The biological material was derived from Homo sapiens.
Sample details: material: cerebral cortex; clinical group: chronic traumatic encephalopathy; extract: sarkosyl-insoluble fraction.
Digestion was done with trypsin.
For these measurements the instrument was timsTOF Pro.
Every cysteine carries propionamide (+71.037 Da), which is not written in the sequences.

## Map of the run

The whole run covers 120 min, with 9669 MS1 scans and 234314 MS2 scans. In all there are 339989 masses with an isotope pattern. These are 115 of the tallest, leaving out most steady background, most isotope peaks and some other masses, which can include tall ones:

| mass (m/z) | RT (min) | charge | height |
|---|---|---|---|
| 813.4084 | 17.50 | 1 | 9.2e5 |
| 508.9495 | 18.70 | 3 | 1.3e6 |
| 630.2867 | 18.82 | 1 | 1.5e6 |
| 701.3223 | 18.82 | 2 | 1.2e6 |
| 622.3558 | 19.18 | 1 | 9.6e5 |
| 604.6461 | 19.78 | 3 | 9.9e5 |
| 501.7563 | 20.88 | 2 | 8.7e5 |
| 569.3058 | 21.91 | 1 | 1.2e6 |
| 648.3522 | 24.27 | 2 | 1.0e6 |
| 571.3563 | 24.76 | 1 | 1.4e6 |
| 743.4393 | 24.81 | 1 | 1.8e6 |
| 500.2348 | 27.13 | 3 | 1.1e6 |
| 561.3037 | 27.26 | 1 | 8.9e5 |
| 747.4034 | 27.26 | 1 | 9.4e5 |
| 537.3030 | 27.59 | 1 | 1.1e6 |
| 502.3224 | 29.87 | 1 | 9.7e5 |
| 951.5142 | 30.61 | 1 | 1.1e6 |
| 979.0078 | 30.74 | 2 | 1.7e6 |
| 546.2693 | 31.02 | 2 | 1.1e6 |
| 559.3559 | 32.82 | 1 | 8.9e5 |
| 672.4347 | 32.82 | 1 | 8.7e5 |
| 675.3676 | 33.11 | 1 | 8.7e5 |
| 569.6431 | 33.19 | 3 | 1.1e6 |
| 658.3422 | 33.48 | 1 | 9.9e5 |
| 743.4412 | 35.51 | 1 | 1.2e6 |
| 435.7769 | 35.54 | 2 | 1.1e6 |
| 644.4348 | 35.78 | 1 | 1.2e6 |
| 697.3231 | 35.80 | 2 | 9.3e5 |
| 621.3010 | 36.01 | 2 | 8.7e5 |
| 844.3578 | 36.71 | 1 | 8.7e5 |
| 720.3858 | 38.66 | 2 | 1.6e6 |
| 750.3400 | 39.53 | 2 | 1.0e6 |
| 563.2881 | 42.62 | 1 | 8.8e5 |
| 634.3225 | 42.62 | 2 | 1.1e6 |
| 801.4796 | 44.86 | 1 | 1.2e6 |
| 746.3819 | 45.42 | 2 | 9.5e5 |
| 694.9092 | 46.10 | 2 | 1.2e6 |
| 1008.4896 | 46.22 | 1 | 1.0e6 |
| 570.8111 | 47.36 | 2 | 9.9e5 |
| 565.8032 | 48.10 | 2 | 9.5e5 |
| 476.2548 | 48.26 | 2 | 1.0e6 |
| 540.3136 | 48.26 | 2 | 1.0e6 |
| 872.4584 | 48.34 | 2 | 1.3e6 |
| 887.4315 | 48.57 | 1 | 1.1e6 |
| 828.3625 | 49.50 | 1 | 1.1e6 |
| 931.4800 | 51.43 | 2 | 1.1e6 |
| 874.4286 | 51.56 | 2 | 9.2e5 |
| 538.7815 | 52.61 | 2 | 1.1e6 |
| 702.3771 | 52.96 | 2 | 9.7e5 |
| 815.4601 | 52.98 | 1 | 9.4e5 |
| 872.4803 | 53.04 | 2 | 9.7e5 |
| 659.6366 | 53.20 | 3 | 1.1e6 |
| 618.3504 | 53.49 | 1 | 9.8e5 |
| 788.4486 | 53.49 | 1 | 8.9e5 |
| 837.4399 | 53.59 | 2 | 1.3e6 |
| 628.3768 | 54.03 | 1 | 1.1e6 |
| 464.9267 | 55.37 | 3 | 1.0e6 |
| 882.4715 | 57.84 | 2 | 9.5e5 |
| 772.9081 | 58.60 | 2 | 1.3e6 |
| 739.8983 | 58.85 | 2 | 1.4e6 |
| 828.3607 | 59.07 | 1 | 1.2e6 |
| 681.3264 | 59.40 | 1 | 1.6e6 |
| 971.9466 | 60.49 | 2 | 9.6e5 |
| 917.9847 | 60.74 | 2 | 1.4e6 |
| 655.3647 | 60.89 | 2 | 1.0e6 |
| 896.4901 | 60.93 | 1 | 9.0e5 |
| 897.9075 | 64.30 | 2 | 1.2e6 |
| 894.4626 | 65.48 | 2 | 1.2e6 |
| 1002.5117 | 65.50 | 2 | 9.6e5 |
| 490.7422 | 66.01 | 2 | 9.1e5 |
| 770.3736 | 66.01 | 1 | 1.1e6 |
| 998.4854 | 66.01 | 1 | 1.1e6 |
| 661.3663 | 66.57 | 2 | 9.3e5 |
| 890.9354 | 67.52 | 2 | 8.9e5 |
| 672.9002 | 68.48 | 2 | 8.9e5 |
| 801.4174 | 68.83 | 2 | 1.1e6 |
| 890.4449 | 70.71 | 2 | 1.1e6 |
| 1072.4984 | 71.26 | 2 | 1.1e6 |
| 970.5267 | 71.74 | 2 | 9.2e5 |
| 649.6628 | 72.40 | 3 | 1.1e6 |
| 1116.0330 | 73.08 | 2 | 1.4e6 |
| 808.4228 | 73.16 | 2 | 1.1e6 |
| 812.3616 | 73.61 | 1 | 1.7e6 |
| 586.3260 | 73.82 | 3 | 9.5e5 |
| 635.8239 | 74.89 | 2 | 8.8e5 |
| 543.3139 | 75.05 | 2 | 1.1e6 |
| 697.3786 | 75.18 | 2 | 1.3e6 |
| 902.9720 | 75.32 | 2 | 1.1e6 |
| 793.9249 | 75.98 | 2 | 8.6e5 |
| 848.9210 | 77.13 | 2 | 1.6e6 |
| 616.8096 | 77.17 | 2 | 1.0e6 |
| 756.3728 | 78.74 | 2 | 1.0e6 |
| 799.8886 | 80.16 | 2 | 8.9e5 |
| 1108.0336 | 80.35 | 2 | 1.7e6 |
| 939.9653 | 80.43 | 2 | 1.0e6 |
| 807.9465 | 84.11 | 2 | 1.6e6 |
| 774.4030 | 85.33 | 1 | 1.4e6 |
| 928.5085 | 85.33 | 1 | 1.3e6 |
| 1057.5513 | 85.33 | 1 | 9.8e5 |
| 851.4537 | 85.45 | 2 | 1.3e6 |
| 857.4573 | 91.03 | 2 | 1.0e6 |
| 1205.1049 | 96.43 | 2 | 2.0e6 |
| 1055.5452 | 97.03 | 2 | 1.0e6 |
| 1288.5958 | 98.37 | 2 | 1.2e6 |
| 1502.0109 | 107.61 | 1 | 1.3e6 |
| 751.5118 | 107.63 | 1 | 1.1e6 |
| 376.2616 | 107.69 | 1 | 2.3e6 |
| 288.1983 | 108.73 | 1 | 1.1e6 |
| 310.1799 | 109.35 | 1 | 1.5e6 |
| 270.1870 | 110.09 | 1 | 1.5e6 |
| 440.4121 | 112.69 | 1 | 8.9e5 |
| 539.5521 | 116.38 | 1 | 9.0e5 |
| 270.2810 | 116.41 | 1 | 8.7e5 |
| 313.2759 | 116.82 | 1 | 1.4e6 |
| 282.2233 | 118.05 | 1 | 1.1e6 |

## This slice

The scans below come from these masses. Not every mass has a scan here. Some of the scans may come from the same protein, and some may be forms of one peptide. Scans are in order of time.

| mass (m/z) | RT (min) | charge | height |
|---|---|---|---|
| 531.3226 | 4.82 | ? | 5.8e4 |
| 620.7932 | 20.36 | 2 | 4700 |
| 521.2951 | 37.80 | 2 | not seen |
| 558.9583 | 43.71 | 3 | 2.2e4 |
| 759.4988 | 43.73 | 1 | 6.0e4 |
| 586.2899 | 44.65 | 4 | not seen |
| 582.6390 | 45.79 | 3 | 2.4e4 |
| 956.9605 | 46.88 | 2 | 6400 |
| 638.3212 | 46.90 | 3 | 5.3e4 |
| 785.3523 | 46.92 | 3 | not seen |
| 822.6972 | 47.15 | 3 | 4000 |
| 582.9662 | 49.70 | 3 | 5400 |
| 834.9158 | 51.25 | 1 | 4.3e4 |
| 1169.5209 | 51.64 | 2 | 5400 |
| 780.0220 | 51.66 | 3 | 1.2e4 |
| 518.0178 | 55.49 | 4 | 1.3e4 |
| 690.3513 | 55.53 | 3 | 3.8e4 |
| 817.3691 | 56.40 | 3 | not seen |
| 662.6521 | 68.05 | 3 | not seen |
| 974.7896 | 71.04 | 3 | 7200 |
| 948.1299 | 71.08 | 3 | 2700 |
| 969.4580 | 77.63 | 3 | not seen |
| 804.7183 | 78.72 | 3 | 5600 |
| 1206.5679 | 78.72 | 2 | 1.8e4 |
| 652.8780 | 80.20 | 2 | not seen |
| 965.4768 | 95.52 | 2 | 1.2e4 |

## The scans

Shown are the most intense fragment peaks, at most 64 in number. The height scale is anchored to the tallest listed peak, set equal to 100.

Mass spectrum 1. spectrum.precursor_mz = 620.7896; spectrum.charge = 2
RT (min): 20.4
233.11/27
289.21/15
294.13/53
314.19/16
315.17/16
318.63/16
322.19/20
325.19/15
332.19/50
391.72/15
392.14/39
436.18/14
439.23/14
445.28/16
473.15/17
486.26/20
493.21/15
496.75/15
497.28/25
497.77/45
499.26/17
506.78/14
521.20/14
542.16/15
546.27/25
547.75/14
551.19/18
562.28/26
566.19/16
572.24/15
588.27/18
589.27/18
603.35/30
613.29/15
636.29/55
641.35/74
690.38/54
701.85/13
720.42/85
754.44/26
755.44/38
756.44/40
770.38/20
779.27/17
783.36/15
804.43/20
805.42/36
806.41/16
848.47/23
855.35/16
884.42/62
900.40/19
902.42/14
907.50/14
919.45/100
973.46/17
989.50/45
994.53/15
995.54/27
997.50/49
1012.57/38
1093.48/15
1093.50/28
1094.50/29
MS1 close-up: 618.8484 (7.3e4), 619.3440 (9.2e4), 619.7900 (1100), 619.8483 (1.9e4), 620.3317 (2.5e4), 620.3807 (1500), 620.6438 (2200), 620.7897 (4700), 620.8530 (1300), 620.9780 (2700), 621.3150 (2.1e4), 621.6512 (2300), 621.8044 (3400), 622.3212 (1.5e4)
Best candidate: FCDNSSAIQGK
ID confidence: confident, 99%
Protein: Phosphoribosylformylglycinamidine synthase (PFAS, O15067)
Identified fragments: [(294.13, "a2"), (314.19, "y3-H2O"), (315.17, "y3-NH3"), (332.19, "y3"), (445.28, "y4"), (551.19, "b4"), (603.35, "y6"), (690.38, "y7"), (779.27, "b7-NH3"), (804.43, "y8"), (902.42, "y9-NH3"), (919.45, "y9"), (1093.50, "y10")]

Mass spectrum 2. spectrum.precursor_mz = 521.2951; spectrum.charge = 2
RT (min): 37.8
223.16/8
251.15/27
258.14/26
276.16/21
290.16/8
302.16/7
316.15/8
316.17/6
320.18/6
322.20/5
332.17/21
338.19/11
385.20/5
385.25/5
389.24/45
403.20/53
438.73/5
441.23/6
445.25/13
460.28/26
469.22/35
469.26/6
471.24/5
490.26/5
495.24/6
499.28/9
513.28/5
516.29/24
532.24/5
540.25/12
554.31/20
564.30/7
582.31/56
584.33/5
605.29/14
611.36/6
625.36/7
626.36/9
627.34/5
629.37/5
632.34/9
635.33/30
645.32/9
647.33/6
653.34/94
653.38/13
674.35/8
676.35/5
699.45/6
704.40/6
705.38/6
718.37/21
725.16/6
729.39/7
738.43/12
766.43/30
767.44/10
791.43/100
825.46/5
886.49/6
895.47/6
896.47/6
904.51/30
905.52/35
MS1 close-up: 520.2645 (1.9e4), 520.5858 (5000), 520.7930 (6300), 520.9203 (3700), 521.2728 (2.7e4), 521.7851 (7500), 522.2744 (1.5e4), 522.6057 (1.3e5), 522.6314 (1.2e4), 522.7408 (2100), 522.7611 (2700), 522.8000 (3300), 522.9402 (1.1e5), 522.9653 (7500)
Best candidate: HISMLALEK
ID confidence: confident, 99%
Protein: WD repeat-containing protein 47 (WDR47, O94967)
Identified fragments: [(223.16, "a2"), (251.15, "b2"), (258.14, "y2-H2O"), (276.16, "y2"), (320.18, "b3-H2O"), (332.17, "internal ISM"), (338.19, "b3"), (389.24, "y3"), (441.23, "a4"), (445.25, "internal ISML"), (460.28, "y4"), (469.22, "b4"), (554.31, "a5"), (564.30, "b5-H2O"), (582.31, "b5"), (635.33, "b6-H2O"), (653.34, "b6"), (704.40, "y6"), (738.43, "a7"), (766.43, "b7"), (791.43, "y7"), (886.49, "y8-H2O"), (895.47, "b8"), (896.47, "b8 isotope"), (904.51, "y8")]

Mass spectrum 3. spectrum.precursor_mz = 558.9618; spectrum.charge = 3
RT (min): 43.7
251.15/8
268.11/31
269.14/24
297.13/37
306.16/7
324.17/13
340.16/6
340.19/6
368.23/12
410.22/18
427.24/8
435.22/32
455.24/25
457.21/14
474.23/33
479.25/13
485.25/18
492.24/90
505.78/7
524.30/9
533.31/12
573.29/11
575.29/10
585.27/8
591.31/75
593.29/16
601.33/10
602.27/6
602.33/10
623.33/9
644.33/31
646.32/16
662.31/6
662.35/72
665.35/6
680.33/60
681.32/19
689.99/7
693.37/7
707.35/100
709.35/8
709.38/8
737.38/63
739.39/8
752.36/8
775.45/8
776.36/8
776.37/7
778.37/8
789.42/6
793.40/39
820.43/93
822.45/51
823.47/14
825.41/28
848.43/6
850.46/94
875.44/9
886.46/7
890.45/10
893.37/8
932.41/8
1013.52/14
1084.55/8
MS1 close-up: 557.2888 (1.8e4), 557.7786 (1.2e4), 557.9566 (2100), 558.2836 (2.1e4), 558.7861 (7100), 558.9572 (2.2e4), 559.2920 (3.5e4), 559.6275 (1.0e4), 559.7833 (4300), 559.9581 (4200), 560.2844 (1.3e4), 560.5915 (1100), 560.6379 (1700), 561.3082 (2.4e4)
Best candidate: VAFHPAGGLYAVGSNSK
ID confidence: confident, 99%
Protein: WD repeat-containing protein 47 (WDR47, O94967)
Identified fragments: [(306.16, "internal HPA"), (435.22, "y4"), (455.24, "b4"), (474.23, "y5-H2O"), (492.24, "y5"), (573.29, "y6-H2O"), (591.31, "y6"), (623.33, "b6"), (662.35, "y7"), (709.38, "a8"), (737.38, "b8"), (825.41, "y8"), (850.46, "b9"), (1013.52, "b10"), (1084.55, "b11")]

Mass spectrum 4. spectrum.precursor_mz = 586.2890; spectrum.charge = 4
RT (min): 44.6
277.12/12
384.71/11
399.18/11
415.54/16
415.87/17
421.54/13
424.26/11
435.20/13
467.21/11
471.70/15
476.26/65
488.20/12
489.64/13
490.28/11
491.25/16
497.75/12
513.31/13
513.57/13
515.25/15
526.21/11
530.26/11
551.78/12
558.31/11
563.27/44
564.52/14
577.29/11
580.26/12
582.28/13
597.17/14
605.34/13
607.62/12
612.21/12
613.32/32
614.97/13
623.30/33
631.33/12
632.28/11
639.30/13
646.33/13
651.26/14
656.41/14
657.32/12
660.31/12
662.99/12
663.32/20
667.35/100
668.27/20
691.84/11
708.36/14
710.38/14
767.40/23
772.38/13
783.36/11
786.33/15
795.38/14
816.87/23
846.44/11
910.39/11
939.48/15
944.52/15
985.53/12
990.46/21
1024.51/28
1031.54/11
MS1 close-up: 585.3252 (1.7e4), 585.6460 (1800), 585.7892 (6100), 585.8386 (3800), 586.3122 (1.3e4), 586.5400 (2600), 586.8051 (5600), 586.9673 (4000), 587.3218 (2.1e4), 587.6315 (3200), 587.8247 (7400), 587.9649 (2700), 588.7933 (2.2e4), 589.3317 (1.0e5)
Best candidate: DAGLHCLELGHTGEAGPHAMVR
ID confidence: probable, 90%
Protein: Phosphoribosylformylglycinamidine synthase (PFAS, O15067)
Identified fragments: [(421.54, "y12+++"), (476.26, "y4"), (530.26, "internal CLEL"), (563.27, "y11++"), (613.32, "y5"), (623.30, "y12-NH3++"), (660.31, "y13++"), (668.27, "b6"), (710.38, "y6"), (767.40, "y7"), (772.38, "y15-H2O++"), (816.87, "b16++"), (910.39, "b8"), (1024.51, "y10")]

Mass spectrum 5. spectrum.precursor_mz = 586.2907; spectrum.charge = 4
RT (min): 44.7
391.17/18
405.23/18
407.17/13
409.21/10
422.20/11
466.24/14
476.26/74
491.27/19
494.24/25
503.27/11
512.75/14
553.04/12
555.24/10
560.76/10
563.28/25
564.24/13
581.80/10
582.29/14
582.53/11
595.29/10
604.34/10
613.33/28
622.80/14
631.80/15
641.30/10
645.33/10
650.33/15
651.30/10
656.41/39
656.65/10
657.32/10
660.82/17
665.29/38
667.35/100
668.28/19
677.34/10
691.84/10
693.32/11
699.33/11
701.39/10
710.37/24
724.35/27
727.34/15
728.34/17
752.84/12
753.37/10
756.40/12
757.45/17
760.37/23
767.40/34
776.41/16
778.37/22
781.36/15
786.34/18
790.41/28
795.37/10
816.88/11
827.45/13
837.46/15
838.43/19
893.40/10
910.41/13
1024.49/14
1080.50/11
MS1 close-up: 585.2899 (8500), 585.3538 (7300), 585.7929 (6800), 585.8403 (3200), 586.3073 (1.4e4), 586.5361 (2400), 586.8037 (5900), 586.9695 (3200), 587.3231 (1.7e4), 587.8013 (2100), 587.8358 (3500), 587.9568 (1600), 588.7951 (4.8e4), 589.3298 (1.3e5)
The same precursor as scan 4 and at about the same time. The peaks in common include that scan's b8, b16++, y4, y5, y6, y7, y10 and y11++.
Best candidate: DAGLHCLELGHTGEAGPHAMVR
ID confidence: confident, 99%
Protein: Phosphoribosylformylglycinamidine synthase (PFAS, O15067)
Identified fragments: [(405.23, "y3"), (466.24, "a5"), (476.26, "y4"), (494.24, "b5"), (512.75, "y10++"), (563.28, "y11++"), (613.33, "y5"), (622.80, "y12-H2O++"), (631.80, "y12++"), (668.28, "b6"), (710.37, "y6"), (752.84, "b14++"), (753.37, "a7"), (767.40, "y7"), (781.36, "b7"), (816.88, "b16++"), (838.43, "y8"), (910.41, "b8"), (1024.49, "y10"), (1080.50, "b10")]

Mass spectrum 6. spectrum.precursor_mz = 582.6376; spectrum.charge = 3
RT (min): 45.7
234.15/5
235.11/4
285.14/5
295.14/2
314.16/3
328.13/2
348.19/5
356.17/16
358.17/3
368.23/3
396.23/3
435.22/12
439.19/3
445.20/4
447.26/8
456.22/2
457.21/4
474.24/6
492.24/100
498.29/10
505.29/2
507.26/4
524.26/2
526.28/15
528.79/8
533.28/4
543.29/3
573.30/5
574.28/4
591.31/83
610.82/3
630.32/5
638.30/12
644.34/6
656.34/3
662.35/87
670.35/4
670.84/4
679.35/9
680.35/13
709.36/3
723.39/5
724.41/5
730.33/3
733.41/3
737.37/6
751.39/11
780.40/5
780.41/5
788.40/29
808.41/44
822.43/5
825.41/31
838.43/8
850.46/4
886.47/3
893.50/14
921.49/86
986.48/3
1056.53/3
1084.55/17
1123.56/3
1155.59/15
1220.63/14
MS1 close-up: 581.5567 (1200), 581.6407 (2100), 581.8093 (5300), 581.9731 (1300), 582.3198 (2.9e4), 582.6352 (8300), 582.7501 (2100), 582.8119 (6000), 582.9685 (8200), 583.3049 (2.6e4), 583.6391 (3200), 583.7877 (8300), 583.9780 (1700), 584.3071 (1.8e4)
Against scan 3, this peptide measures about 71.03 Da heavier. Recurring here: scan 3's y4, y5, y6, y7 and y8. Moved by the same mass: that scan's b4 to 526.28 (b5 here), b8 to 808.41 (b9 here), b9 to 921.49 (b10 here), b10 to 1084.55 (b11 here), b11 to 1155.59 (b12 here).
Best candidate: AVAFHPAGGLYAVGSNSK
ID confidence: confident, 99%
Protein: WD repeat-containing protein 47 (WDR47, O94967)
Identified fragments: [(234.15, "y2"), (235.11, "internal YA"), (285.14, "internal FH"), (348.19, "y3"), (356.17, "internal AFH"), (358.17, "internal VGSN"), (435.22, "y4"), (474.24, "y5-H2O"), (492.24, "y5"), (498.29, "a5"), (526.28, "b5"), (573.30, "y6-H2O"), (591.31, "y6"), (610.82, "y13++"), (644.34, "y7-H2O"), (662.35, "y7"), (670.35, "y14-H2O++"), (670.84, "y14-NH3++"), (679.35, "y14++"), (723.39, "a8"), (751.39, "b8"), (780.41, "a9"), (788.40, "y16++"), (808.41, "b9"), (825.41, "y8"), (893.50, "a10"), (921.49, "b10"), (1084.55, "b11"), (1155.59, "b12"), (1220.63, "y13")]

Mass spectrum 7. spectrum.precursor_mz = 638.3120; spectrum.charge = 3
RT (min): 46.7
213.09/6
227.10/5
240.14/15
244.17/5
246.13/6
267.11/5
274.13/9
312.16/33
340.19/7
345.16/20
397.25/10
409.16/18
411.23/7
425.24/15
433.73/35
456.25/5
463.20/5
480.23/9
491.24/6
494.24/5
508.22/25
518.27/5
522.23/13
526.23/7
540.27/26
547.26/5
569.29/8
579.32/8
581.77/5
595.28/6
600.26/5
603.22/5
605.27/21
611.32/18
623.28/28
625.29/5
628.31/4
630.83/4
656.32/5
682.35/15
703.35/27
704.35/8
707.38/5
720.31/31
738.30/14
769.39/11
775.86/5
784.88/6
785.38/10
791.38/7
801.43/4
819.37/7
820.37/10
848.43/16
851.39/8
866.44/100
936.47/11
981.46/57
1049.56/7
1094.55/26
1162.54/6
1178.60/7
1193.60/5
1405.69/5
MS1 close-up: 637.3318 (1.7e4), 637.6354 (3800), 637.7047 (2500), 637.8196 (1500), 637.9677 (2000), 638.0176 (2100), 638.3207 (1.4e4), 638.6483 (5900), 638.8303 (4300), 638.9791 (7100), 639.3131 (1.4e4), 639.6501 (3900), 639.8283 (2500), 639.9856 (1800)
Best candidate: VCAYPDVIDPSAHETPK
ID confidence: confident, 99%
Protein: WD repeat-containing protein 47 (WDR47, O94967)
Identified fragments: [(213.09, "internal PD"), (244.17, "y2"), (246.13, "a2"), (267.11, "internal HE"), (274.13, "b2"), (312.16, "internal PDV"), (345.16, "b3"), (409.16, "internal CAY"), (425.24, "internal PDVI"), (433.73, "y8++"), (456.25, "y4-H2O"), (480.23, "a4"), (491.24, "y9++"), (508.22, "b4"), (522.23, "internal PSAHE"), (540.27, "internal PDVID"), (605.27, "b5"), (611.32, "y5"), (623.28, "internal PSAHET"), (682.35, "y6"), (703.35, "y13++"), (720.31, "b6"), (769.39, "y7"), (775.86, "b14-H2O++"), (784.88, "y14++"), (785.38, "y14++ isotope"), (791.38, "a7"), (819.37, "b7"), (848.43, "y8-H2O"), (866.44, "y8"), (981.46, "y9"), (1094.55, "y10"), (1193.60, "y11"), (1405.69, "y13")]

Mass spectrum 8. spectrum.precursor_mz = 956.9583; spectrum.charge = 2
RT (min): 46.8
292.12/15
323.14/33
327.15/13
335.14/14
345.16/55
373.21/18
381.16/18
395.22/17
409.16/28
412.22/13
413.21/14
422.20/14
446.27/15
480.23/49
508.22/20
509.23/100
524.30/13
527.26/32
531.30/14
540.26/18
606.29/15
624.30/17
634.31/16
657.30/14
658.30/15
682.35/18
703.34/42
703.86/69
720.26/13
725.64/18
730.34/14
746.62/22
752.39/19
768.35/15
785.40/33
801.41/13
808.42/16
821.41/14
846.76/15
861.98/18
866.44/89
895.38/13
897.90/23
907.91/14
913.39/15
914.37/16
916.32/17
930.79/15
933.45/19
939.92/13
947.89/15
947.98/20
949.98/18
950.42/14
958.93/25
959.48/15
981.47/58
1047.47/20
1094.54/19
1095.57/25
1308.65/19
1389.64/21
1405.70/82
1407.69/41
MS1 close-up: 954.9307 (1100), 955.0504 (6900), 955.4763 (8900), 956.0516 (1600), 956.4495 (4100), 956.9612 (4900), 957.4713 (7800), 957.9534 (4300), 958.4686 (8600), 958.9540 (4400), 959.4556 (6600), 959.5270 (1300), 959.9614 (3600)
The same neutral mass as scan 7, at another charge and at about the same time. Recurring here: scan 7's b3, b4, y6, y8, y9, y10, y13 and y13++.
Best candidate: VCAYPDVIDPSAHETPK
ID confidence: probable, 90%
Protein: WD repeat-containing protein 47 (WDR47, O94967)
Identified fragments: [(327.15, "b3-H2O"), (345.16, "b3"), (508.22, "b4"), (682.35, "y6"), (703.34, "y13++"), (866.44, "y8"), (981.47, "y9"), (1047.47, "b9"), (1094.54, "y10"), (1308.65, "y12"), (1405.70, "y13")]

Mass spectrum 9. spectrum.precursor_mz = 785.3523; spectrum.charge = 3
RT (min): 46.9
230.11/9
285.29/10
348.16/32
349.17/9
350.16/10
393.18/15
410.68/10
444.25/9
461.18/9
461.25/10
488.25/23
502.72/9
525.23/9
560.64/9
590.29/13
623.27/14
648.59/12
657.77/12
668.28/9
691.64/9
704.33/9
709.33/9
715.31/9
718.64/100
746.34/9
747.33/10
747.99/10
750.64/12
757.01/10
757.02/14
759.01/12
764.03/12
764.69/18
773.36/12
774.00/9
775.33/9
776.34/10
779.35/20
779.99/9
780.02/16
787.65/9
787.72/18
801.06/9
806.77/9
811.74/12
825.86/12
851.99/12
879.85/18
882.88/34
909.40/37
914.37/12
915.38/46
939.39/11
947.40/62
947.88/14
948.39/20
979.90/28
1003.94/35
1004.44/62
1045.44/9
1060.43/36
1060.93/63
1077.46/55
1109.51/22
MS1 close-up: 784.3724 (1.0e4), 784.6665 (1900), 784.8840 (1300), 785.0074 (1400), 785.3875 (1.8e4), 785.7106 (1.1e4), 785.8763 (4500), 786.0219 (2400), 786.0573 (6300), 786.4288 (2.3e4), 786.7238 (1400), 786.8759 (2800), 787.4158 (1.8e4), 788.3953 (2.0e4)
Best candidate: SLM[+15.9949]LENTECHSIYEESPER
ID confidence: confident, 99%
Protein: WD repeat-containing protein 47 (WDR47, O94967)
Identified fragments: [(348.16, "b3"), (461.25, "b4"), (488.25, "y4"), (590.29, "b5"), (623.27, "b10++"), (657.77, "b11-H2O++"), (704.33, "b6"), (718.64, "y17+++"), (746.34, "y6"), (775.33, "y12++"), (779.35, "precursor-H2O+++"), (825.86, "y13++"), (882.88, "y14++"), (909.40, "y7"), (947.40, "y15++"), (1003.94, "y16++"), (1004.44, "y16++ isotope"), (1077.46, "y17++"), (1109.51, "y9")]

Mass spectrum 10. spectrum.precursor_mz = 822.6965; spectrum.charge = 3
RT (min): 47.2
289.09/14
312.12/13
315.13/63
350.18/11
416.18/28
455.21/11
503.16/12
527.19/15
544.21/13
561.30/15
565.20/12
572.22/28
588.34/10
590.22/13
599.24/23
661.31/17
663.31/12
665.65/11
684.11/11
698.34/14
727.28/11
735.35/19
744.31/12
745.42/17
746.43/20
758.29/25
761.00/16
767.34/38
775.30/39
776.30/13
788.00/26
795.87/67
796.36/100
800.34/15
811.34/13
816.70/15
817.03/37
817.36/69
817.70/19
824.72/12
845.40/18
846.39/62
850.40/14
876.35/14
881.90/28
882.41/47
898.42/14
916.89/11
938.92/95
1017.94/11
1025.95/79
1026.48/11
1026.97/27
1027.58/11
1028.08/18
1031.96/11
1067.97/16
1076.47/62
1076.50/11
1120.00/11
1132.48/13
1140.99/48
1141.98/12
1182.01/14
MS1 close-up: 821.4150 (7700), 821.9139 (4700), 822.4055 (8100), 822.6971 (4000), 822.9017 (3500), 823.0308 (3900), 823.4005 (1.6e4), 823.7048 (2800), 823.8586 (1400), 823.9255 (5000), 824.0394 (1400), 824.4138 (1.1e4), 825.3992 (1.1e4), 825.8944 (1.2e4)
Best candidate: NAETCNATGPDLEFSM[+15.9949]HDGTIR
ID confidence: probable, 95%
Protein: WD repeat-containing protein 47 (WDR47, O94967)
Identified fragments: [(289.09, "internal CN"), (315.13, "b3"), (416.18, "b4"), (455.21, "internal PDLE"), (561.30, "y5"), (572.22, "b5-H2O"), (590.22, "b5"), (661.31, "y11++"), (735.35, "y13-CH4SO++"), (758.29, "b7-NH3"), (761.00, "y20+++"), (767.34, "y13++"), (775.30, "b7"), (795.87, "y14++"), (796.36, "y14++ isotope"), (816.70, "precursor-H2O+++"), (817.03, "precursor-NH3+++"), (817.36, "precursor-NH3+++ isotope"), (845.40, "y7"), (846.39, "y15++"), (876.35, "b8"), (881.90, "y16++"), (938.92, "y17++"), (1025.95, "y18++"), (1067.97, "y19-NH3++"), (1076.47, "y19++"), (1132.48, "y20-NH3++"), (1140.99, "y20++")]

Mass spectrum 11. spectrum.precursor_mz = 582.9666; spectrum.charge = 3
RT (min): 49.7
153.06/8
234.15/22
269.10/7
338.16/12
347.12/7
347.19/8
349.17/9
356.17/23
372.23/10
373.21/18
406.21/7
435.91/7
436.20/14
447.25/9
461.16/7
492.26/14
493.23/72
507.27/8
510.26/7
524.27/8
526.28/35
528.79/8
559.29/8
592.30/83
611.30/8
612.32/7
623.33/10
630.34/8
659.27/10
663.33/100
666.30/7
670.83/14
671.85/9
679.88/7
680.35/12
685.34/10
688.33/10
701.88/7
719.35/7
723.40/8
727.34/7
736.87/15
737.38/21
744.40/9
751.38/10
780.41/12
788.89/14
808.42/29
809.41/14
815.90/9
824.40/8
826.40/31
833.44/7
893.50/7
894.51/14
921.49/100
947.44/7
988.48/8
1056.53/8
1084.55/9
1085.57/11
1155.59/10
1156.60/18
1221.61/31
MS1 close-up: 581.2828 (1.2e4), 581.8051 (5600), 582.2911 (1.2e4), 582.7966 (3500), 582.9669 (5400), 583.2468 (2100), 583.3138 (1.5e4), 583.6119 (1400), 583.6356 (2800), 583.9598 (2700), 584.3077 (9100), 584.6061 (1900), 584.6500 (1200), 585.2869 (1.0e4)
Relative to scan 6, the neutral mass is about 0.99 Da heavier. Shared peaks include that scan's b5, b8, b9, b10, b11, b12 and y2. Moved by the same mass: that scan's y3 to 349.17, y4 to 436.20, y5 to 493.23, y6 to 592.30, y7 to 663.33.
Best candidate: AVAFHPAGGLYAVGSN[+0.9840]SK
ID confidence: confident, 98%
Protein: WD repeat-containing protein 47 (WDR47, O94967)
Identified fragments: [(234.15, "y2"), (347.12, "internal GSN[+0.9840]S"), (349.17, "y3"), (356.17, "internal AFH"), (436.20, "y4"), (493.23, "y5"), (526.28, "b5"), (559.29, "y17+++"), (592.30, "y6"), (611.30, "y13++"), (623.33, "b6"), (663.33, "y7"), (670.83, "y14-H2O++"), (723.40, "a8"), (751.38, "b8"), (788.89, "y16++"), (808.42, "b9"), (826.40, "y8"), (893.50, "a10"), (921.49, "b10"), (1084.55, "b11"), (1155.59, "b12"), (1221.61, "y13")]

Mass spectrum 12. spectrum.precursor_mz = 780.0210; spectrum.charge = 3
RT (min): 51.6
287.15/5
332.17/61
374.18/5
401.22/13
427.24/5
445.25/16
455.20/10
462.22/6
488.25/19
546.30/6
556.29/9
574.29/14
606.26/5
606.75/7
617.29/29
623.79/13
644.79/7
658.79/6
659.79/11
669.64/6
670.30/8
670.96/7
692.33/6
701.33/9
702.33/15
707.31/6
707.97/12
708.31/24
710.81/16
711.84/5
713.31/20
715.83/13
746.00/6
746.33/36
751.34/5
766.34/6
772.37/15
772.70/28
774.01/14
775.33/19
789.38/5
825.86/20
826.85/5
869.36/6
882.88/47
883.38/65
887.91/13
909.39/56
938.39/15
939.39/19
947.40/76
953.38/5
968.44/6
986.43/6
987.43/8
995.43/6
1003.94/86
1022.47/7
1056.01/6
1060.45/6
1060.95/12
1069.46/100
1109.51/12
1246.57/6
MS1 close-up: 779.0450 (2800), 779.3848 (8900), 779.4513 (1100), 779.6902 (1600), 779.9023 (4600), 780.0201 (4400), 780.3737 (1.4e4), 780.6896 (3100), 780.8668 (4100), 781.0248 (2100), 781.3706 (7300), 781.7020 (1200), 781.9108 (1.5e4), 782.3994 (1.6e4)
Compared with scan 9, the neutral mass is about 15.99 Da lighter. The peaks in common include that scan's y6, y7, y9, y12++, y13++, y14++, y15++ and y16++. Moved by the same mass, divided by the ion's charge: scan 9's b3 to 332.17, b4 to 445.25, b5 to 574.29, y17++ to 1069.46, y17+++ to 713.31.
Best candidate: SLMLENTECHSIYEESPER
ID confidence: confident, 99%
Protein: WD repeat-containing protein 47 (WDR47, O94967)
Identified fragments: [(332.17, "b3"), (401.22, "y3"), (427.24, "b4-H2O"), (445.25, "b4"), (455.20, "y7++"), (488.25, "y4"), (546.30, "a5"), (556.29, "b5-H2O"), (574.29, "b5"), (606.26, "b10-H2O++"), (606.75, "b10-NH3++"), (617.29, "y5"), (623.79, "y10++"), (658.79, "b11++"), (710.81, "y11++"), (713.31, "y17+++"), (746.33, "y6"), (766.34, "y12-H2O++"), (774.01, "precursor-H2O+++"), (775.33, "y12++"), (789.38, "b7"), (825.86, "y13++"), (882.88, "y14++"), (883.38, "y14++ isotope"), (909.39, "y7"), (938.39, "y15-H2O++"), (947.40, "y15++"), (995.43, "y16-NH3++"), (1003.94, "y16++"), (1022.47, "y8"), (1060.45, "y17-H2O++"), (1060.95, "y17-NH3++"), (1069.46, "y17++"), (1109.51, "y9"), (1246.57, "y10")]

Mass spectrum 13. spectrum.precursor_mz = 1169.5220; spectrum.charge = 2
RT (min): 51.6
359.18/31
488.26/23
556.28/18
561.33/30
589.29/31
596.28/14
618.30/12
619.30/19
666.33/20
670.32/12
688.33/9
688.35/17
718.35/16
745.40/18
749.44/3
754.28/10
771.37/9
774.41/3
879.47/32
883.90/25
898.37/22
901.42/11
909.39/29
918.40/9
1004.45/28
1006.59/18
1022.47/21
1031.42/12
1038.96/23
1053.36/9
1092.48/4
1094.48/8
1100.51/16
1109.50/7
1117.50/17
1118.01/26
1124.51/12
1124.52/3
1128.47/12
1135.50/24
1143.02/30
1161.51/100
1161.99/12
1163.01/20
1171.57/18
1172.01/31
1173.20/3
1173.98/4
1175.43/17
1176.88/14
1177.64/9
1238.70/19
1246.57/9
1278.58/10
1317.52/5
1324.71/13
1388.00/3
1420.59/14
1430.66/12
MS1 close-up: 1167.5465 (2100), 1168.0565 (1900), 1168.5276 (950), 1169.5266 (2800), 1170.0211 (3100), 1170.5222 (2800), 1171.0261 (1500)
Same neutral mass as scan 12, in a different charge state and at about the same time. Recurring here: that scan's y4, y7, y8, y9 and y10.
Best candidate: SLMLENTECHSIYEESPER
ID confidence: probable, 90%
Protein: WD repeat-containing protein 47 (WDR47, O94967)
Identified fragments: [(488.26, "y4"), (556.28, "b5-H2O"), (670.32, "b6-H2O"), (688.33, "b6"), (771.37, "b7-H2O"), (909.39, "y7"), (1004.45, "y8-H2O"), (1022.47, "y8"), (1092.48, "b9"), (1109.50, "y9"), (1117.50, "y18-NH3++"), (1118.01, "y18-NH3++ isotope"), (1246.57, "y10"), (1420.59, "y11")]

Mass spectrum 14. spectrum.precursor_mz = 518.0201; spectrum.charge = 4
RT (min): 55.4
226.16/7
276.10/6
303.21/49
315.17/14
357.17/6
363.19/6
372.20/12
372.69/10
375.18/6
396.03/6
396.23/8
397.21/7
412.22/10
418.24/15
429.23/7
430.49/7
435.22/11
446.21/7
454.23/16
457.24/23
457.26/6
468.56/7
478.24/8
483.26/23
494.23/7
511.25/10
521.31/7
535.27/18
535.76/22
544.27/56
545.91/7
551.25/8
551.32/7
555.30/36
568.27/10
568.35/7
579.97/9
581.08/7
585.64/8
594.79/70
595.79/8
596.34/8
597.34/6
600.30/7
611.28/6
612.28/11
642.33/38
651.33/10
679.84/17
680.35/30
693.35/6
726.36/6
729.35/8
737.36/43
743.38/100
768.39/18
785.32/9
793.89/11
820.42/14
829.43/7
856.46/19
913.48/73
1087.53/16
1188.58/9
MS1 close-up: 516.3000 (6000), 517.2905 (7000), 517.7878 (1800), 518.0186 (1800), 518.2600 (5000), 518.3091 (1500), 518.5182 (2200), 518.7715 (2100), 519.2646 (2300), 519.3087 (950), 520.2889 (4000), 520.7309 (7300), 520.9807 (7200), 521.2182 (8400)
Best candidate: SLNPALDGLTCGLTSHDKR
ID confidence: confident, 99%
Protein: WD repeat-containing protein 47 (WDR47, O94967)
Identified fragments: [(276.10, "internal TC"), (303.21, "y2"), (315.17, "b3"), (363.19, "y9+++"), (372.20, "y6++"), (397.21, "internal PALD"), (412.22, "b4"), (418.24, "y3"), (446.21, "internal GLTC"), (454.23, "internal PALDG"), (457.24, "y8++"), (483.26, "b5"), (535.27, "y9-H2O++"), (535.76, "y9-NH3++"), (544.27, "y9++"), (555.30, "y4"), (585.64, "y16+++"), (594.79, "y10++"), (596.34, "b6"), (642.33, "y5"), (651.33, "y11++"), (679.84, "y12++"), (693.35, "b7-H2O"), (726.36, "y6-NH3"), (737.36, "y13++"), (743.38, "y6"), (768.39, "b8"), (793.89, "y14++"), (820.42, "y15-H2O++"), (829.43, "y15++"), (856.46, "y7"), (913.48, "y8"), (1087.53, "y9"), (1188.58, "y10")]

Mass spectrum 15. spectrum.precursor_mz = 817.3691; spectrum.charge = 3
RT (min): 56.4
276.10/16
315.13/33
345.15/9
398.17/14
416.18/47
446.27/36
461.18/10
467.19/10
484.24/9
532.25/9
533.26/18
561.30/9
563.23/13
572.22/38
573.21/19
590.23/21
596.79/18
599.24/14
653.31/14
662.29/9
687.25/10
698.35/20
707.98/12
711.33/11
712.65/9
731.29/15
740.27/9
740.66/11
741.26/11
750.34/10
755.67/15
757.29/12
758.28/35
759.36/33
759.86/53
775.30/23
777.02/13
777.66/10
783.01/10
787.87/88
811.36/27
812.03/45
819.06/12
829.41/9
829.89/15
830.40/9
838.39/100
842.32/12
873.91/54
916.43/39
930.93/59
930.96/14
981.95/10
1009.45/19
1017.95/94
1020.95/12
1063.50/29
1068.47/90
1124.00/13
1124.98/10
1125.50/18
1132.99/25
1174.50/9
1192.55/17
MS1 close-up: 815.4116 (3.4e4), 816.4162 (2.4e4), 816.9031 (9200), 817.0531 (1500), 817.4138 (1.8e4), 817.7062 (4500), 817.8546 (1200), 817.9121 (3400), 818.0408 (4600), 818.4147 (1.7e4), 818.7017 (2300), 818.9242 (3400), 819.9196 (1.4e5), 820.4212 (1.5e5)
Compared with scan 10, the neutral mass is about 15.98 Da lighter. Recurring here: scan 10's b3, b4, b5, b7 and y5. Shifted by that mass, divided by the ion's charge: scan 10's y7 to 829.41, y11++ to 653.31, y13++ to 759.36, y14++ to 787.87, y15++ to 838.39.
Best candidate: NAETCNATGPDLEFSMHDGTIR
ID confidence: confident, 99%
Protein: WD repeat-containing protein 47 (WDR47, O94967)
Identified fragments: [(315.13, "b3"), (398.17, "b4-H2O"), (416.18, "b4"), (446.27, "y4"), (532.25, "y9++"), (561.30, "y5"), (572.22, "b5-H2O"), (590.23, "b5"), (596.79, "y10++"), (653.31, "y11++"), (687.25, "b6-NH3"), (698.35, "y6"), (750.34, "y13-H2O++"), (755.67, "y20+++"), (757.29, "b7-H2O"), (758.28, "b7-NH3"), (759.36, "y13++"), (759.86, "y13++ isotope"), (775.30, "b7"), (787.87, "y14++"), (811.36, "precursor-H2O+++"), (829.41, "y7"), (829.89, "y15-NH3++"), (838.39, "y15++"), (873.91, "y16++"), (916.43, "y8"), (930.93, "y17++"), (1009.45, "y18-NH3++"), (1017.95, "y18++"), (1063.50, "y9"), (1068.47, "y19++"), (1124.00, "y20-H2O++"), (1132.99, "y20++"), (1192.55, "y10")]

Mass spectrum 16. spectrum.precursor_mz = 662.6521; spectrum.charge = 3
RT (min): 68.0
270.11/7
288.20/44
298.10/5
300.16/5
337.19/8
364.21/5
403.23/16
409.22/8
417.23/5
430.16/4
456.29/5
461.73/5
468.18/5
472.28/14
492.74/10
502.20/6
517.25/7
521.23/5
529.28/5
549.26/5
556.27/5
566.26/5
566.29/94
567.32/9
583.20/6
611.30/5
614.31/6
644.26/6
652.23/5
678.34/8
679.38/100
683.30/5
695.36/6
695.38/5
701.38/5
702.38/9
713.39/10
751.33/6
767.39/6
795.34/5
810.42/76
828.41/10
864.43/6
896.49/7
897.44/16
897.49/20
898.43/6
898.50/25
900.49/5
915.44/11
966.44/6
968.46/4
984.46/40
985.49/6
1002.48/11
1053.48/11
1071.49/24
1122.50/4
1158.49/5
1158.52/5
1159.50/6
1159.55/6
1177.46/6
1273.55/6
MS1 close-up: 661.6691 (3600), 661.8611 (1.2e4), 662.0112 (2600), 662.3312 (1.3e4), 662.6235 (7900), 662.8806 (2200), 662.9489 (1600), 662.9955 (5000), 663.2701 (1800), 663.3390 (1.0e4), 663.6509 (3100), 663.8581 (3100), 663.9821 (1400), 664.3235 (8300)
Best candidate: LLATGQEDSSCMLYDIR
ID confidence: confident, 99%
Protein: WD repeat-containing protein 47 (WDR47, O94967)
Identified fragments: [(288.20, "y2"), (403.23, "y3"), (430.16, "internal GQED"), (456.29, "b5"), (492.74, "y7++"), (549.26, "y4-NH3"), (566.29, "y4"), (567.32, "b6-NH3"), (679.38, "y5"), (695.38, "b7-H2O"), (713.39, "b7"), (810.42, "y6"), (828.41, "b8"), (897.44, "b9-H2O"), (898.43, "b9-NH3"), (915.44, "b9"), (966.44, "y7-H2O"), (984.46, "y7"), (1002.48, "b10"), (1053.48, "y8-H2O"), (1071.49, "y8"), (1158.52, "y9"), (1159.50, "b11-NH3"), (1273.55, "y10")]

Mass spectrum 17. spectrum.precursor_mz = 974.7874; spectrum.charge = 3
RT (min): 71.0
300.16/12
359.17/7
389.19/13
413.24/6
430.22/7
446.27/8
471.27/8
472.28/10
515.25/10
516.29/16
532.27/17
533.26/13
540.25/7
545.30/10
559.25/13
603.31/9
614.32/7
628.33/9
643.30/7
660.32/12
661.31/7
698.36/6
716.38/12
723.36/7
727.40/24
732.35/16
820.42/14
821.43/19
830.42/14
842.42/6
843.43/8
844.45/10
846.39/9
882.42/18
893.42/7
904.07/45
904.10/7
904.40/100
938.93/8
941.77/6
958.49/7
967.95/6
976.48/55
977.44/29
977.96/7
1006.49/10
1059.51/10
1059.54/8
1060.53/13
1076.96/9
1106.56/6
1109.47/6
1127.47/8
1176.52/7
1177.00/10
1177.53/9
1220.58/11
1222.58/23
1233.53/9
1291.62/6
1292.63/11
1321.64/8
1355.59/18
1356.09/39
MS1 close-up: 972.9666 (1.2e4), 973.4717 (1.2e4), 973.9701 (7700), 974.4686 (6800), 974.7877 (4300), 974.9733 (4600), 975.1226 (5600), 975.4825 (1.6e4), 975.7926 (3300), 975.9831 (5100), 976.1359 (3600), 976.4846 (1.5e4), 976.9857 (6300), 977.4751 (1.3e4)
Relative to scan 10, the neutral mass is about 456.27 Da heavier. Recurring here: that scan's y11++, y15++ and y17++.
Best candidate: VLPFNAETCNATGPDLEFSM[+15.9949]HDGTIR
ID confidence: probable, 90%
Protein: WD repeat-containing protein 47 (WDR47, O94967)
Identified fragments: [(446.27, "y4"), (540.25, "y9++"), (661.31, "y11++"), (698.36, "y6"), (846.39, "y15++"), (904.07, "y24+++"), (904.40, "y24+++ isotope"), (938.93, "y17++"), (941.77, "y25+++"), (1176.52, "y21++"), (1233.53, "y22++"), (1321.64, "y11"), (1355.59, "y24++"), (1356.09, "y24++ isotope")]

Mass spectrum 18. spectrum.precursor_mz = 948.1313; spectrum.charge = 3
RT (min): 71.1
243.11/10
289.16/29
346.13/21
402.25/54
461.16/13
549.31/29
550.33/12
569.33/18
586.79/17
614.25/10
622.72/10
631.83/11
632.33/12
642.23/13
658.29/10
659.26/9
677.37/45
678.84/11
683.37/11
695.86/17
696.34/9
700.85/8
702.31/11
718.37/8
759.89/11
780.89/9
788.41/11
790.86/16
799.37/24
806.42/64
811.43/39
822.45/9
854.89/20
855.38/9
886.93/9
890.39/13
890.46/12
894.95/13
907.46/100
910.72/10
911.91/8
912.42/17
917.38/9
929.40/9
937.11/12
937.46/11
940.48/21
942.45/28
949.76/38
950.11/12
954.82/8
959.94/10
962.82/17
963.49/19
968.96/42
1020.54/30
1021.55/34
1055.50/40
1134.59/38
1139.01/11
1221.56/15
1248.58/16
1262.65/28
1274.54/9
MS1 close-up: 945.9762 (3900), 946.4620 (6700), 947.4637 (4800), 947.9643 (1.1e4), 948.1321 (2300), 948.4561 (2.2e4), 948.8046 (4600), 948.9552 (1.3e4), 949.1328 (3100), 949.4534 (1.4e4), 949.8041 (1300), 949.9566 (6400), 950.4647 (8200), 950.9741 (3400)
Best candidate: LLEGGVNQEDGPDQQQNLTEQFLNR
ID confidence: confident, 99%
Protein: WD repeat-containing protein 47 (WDR47, O94967)
Identified fragments: [(289.16, "y2"), (402.25, "y3"), (549.31, "y4"), (569.33, "b6"), (631.83, "y10++"), (632.33, "y10++ isotope"), (677.37, "y5"), (683.37, "b7"), (695.86, "y11++"), (759.89, "y12++"), (788.41, "y6-H2O"), (806.42, "y6"), (811.43, "b8"), (907.46, "y7"), (940.48, "b9"), (942.45, "precursor-NH3+++"), (1020.54, "y8"), (1021.55, "y8 isotope"), (1055.50, "b10"), (1134.59, "y9"), (1262.65, "y10")]

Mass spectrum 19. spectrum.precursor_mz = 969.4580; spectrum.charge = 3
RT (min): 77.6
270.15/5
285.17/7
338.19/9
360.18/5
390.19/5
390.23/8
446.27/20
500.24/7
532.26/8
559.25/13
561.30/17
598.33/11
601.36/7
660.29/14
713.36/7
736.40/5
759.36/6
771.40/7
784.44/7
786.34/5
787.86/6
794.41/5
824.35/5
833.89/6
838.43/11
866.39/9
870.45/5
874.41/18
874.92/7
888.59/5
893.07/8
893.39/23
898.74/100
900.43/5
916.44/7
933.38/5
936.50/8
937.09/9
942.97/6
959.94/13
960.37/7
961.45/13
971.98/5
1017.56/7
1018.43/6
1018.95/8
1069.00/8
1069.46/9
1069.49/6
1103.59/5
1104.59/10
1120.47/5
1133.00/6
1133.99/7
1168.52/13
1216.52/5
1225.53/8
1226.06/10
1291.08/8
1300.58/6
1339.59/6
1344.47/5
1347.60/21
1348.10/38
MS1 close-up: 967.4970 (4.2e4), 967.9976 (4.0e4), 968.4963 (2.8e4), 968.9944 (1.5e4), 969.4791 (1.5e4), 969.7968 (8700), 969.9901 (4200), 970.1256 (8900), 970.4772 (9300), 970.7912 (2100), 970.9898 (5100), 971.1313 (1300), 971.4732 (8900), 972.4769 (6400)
Compared with scan 17, this peptide measures about 15.99 Da lighter. Recurring here: that scan's y4. Shifted by that mass, divided by the ion's charge: that scan's y9++ to 532.26, y21++ to 1168.52, y22++ to 1225.53, y24++ to 1347.60, y24+++ to 898.74.
Best candidate: VLPFNAETCNATGPDLEFSMHDGTIR
ID confidence: probable, 90%
Protein: WD repeat-containing protein 47 (WDR47, O94967)
Identified fragments: [(446.27, "y4"), (532.26, "y9++"), (561.30, "y5"), (759.36, "y13++"), (771.40, "b7"), (787.86, "y14++"), (866.39, "y23+++"), (898.74, "y24+++"), (916.44, "y8"), (1133.00, "y20++"), (1168.52, "y21++"), (1216.52, "y22-H2O++"), (1225.53, "y22++"), (1347.60, "y24++"), (1348.10, "y24++ isotope")]

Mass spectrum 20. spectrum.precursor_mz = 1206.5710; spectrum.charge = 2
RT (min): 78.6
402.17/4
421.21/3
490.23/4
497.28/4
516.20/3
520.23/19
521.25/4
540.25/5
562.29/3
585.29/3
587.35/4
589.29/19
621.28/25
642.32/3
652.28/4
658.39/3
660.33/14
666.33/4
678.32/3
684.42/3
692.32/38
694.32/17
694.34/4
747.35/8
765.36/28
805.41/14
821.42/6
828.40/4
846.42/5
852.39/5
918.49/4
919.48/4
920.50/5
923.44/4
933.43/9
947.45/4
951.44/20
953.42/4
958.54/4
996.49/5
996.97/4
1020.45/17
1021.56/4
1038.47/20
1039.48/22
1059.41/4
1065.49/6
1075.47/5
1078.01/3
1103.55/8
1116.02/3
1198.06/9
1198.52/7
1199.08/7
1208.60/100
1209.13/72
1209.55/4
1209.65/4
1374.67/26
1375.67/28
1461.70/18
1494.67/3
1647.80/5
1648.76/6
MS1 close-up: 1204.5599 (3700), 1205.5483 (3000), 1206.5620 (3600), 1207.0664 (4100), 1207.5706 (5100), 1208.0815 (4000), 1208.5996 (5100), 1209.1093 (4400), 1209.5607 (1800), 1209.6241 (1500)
Best candidate: GSIYCVAWSPCGQLLATGSNDK
ID confidence: confident, 99%
Protein: WD repeat-containing protein 47 (WDR47, O94967)
Identified fragments: [(421.21, "b4"), (520.23, "y5"), (621.28, "y6"), (666.33, "a6"), (692.32, "y7"), (694.32, "b6"), (747.35, "b7-H2O"), (765.36, "b7"), (805.41, "y8"), (918.49, "y9"), (923.44, "a8"), (933.43, "b8-H2O"), (951.44, "b8"), (1020.45, "b9-H2O"), (1038.47, "b9"), (1039.48, "b9 isotope"), (1078.01, "y19++"), (1198.06, "precursor-NH3++"), (1374.67, "y13"), (1375.67, "y13 isotope"), (1461.70, "y14"), (1494.67, "b13"), (1647.80, "y15")]

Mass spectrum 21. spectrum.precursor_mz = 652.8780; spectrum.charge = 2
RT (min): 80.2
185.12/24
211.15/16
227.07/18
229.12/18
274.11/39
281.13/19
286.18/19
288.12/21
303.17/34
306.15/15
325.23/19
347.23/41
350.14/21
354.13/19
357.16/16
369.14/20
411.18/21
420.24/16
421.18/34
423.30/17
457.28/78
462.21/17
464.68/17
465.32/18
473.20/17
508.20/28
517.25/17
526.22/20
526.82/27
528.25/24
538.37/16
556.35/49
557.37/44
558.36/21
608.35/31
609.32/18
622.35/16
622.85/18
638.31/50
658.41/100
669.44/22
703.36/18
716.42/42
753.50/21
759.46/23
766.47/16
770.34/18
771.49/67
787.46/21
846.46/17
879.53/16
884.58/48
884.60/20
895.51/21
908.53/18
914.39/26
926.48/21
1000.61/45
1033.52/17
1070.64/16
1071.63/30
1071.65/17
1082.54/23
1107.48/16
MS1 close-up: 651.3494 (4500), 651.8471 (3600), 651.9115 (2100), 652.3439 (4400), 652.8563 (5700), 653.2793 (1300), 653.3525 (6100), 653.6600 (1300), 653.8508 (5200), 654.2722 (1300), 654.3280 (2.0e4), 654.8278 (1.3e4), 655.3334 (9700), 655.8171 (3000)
Best candidate: AYADLLTPLISK
ID confidence: confident, 99%
Protein: WD repeat-containing protein 47 (WDR47, O94967)
Identified fragments: [(306.15, "b3"), (347.23, "y3"), (350.14, "internal YAD"), (421.18, "b4"), (526.82, "y10-H2O++"), (557.37, "y5"), (608.35, "y11-H2O++"), (658.41, "y6"), (753.50, "y7-H2O"), (771.49, "y7"), (884.58, "y8"), (1070.64, "y10"), (1071.63, "b10")]

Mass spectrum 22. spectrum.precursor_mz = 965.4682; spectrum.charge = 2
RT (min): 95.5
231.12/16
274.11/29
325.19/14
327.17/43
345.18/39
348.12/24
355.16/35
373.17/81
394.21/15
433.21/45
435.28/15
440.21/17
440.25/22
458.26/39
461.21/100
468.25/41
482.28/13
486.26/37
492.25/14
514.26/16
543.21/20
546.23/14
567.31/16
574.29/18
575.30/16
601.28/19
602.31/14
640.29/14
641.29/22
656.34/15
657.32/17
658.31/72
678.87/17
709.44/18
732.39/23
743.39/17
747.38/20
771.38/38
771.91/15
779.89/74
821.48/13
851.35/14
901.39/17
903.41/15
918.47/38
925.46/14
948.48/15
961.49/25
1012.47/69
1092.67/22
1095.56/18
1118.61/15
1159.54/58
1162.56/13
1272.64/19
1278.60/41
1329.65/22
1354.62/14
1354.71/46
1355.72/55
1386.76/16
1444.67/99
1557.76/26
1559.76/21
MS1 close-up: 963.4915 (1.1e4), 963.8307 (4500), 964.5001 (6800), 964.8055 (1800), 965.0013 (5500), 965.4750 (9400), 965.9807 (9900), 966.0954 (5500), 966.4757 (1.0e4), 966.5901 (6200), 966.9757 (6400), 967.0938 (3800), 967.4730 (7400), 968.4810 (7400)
Best candidate: ESGVIN[+0.9840]GLFSDDM[+15.9949]LFLR
ID confidence: confident, 99%
Protein: WD repeat-containing protein 47 (WDR47, O94967)
Identified fragments: [(274.11, "b3"), (345.18, "a4"), (355.16, "b4-H2O"), (373.17, "b4"), (435.28, "y3"), (458.26, "a5"), (468.25, "b5-H2O"), (486.26, "b5"), (601.28, "b6"), (640.29, "b7-H2O"), (641.29, "b7-NH3"), (656.34, "y11-H2O++"), (658.31, "b7"), (743.39, "a8"), (771.38, "b8"), (918.47, "b9"), (925.46, "y7"), (948.48, "y8-CH4SO"), (1012.47, "y8"), (1159.54, "y9"), (1272.64, "y10"), (1329.65, "y11"), (1444.67, "y12"), (1557.76, "y13")]

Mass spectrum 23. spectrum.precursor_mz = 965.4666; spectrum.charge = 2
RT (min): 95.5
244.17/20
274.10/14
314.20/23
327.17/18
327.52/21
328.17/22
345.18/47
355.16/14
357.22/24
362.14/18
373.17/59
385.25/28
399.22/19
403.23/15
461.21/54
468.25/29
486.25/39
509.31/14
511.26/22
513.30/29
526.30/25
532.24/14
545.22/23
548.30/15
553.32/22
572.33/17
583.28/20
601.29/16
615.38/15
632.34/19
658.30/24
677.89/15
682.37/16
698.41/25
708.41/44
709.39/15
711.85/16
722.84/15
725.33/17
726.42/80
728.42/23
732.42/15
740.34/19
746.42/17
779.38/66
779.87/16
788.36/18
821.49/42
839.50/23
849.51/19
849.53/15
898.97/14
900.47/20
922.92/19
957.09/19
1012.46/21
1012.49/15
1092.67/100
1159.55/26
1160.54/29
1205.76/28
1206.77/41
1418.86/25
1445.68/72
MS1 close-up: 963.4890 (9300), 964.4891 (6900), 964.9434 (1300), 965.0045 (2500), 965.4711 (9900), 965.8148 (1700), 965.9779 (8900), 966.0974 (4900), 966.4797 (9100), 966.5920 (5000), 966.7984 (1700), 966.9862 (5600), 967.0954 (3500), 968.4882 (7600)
Best candidate: ESGVIN[+0.9840]GLFSDDM[+15.9949]LFLR
ID confidence: unlikely, 35%
Protein: WD repeat-containing protein 47 (WDR47, O94967), if the peptide is right
Identified fragments: [(274.10, "b3"), (345.18, "a4"), (355.16, "b4-H2O"), (373.17, "b4"), (399.22, "internal IN[+0.9840]GL"), (468.25, "b5-H2O"), (486.25, "b5"), (583.28, "b6-H2O"), (601.29, "b6"), (658.30, "b7"), (722.84, "y12++"), (746.42, "y6-CH4SO"), (779.38, "y13++"), (1012.49, "y8"), (1159.55, "y9")]

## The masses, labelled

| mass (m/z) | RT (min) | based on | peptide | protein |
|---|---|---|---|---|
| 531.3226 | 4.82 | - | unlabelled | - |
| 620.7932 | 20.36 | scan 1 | FCDNSSAIQGK | PFAS |
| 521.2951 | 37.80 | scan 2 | HISMLALEK | WDR47 |
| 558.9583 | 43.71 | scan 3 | VAFHPAGGLYAVGSNSK | WDR47 |
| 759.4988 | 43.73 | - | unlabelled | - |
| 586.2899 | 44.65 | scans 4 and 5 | DAGLHCLELGHTGEAGPHAMVR | PFAS |
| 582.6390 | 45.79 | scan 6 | AVAFHPAGGLYAVGSNSK | WDR47 |
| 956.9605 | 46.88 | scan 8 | VCAYPDVIDPSAHETPK | WDR47 |
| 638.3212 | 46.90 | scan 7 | VCAYPDVIDPSAHETPK | WDR47 |
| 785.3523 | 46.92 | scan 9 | SLM[+15.9949]LENTECHSIYEESPER | WDR47 |
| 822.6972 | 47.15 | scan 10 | NAETCNATGPDLEFSM[+15.9949]HDGTIR | WDR47 |
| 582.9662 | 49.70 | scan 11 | AVAFHPAGGLYAVGSN[+0.9840]SK | WDR47 |
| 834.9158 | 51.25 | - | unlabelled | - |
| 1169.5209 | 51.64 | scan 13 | SLMLENTECHSIYEESPER | WDR47 |
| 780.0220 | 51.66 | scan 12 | SLMLENTECHSIYEESPER | WDR47 |
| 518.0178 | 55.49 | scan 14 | SLNPALDGLTCGLTSHDKR | WDR47 |
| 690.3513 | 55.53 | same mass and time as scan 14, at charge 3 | SLNPALDGLTCGLTSHDKR | WDR47 |
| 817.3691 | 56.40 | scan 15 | NAETCNATGPDLEFSMHDGTIR | WDR47 |
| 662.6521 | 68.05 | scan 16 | LLATGQEDSSCMLYDIR | WDR47 |
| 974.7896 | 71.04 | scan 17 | VLPFNAETCNATGPDLEFSM[+15.9949]HDGTIR | WDR47 |
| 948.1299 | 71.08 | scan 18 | LLEGGVNQEDGPDQQQNLTEQFLNR | WDR47 |
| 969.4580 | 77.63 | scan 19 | VLPFNAETCNATGPDLEFSMHDGTIR | WDR47 |
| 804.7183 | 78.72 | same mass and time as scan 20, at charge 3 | GSIYCVAWSPCGQLLATGSNDK | WDR47 |
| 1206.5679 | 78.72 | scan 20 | GSIYCVAWSPCGQLLATGSNDK | WDR47 |
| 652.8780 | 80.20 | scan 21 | AYADLLTPLISK | WDR47 |
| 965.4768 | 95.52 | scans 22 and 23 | ESGVIN[+0.9840]GLFSDDM[+15.9949]LFLR | WDR47 |

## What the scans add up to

- Scans 1, 4 and 5: 2 peptides of Phosphoribosylformylglycinamidine synthase (PFAS, O15067). These scans cover residues 269-279 and 970-991 of its 1338 residues.
- Scans 2, 3, 6, 7, 8, 9, 10, 11, 12, 13, 14, 15, 16, 17, 18, 19, 20, 21 and 22: 13 peptides of WD repeat-containing protein 47 (WDR47, O94967). These scans cover residues 28-53, 279-290, 312-330, 359-377, 454-478, 611-628, 632-648, 662-683, 687-712 and 814-830 of its 919 residues. Scan 23 may belong here too.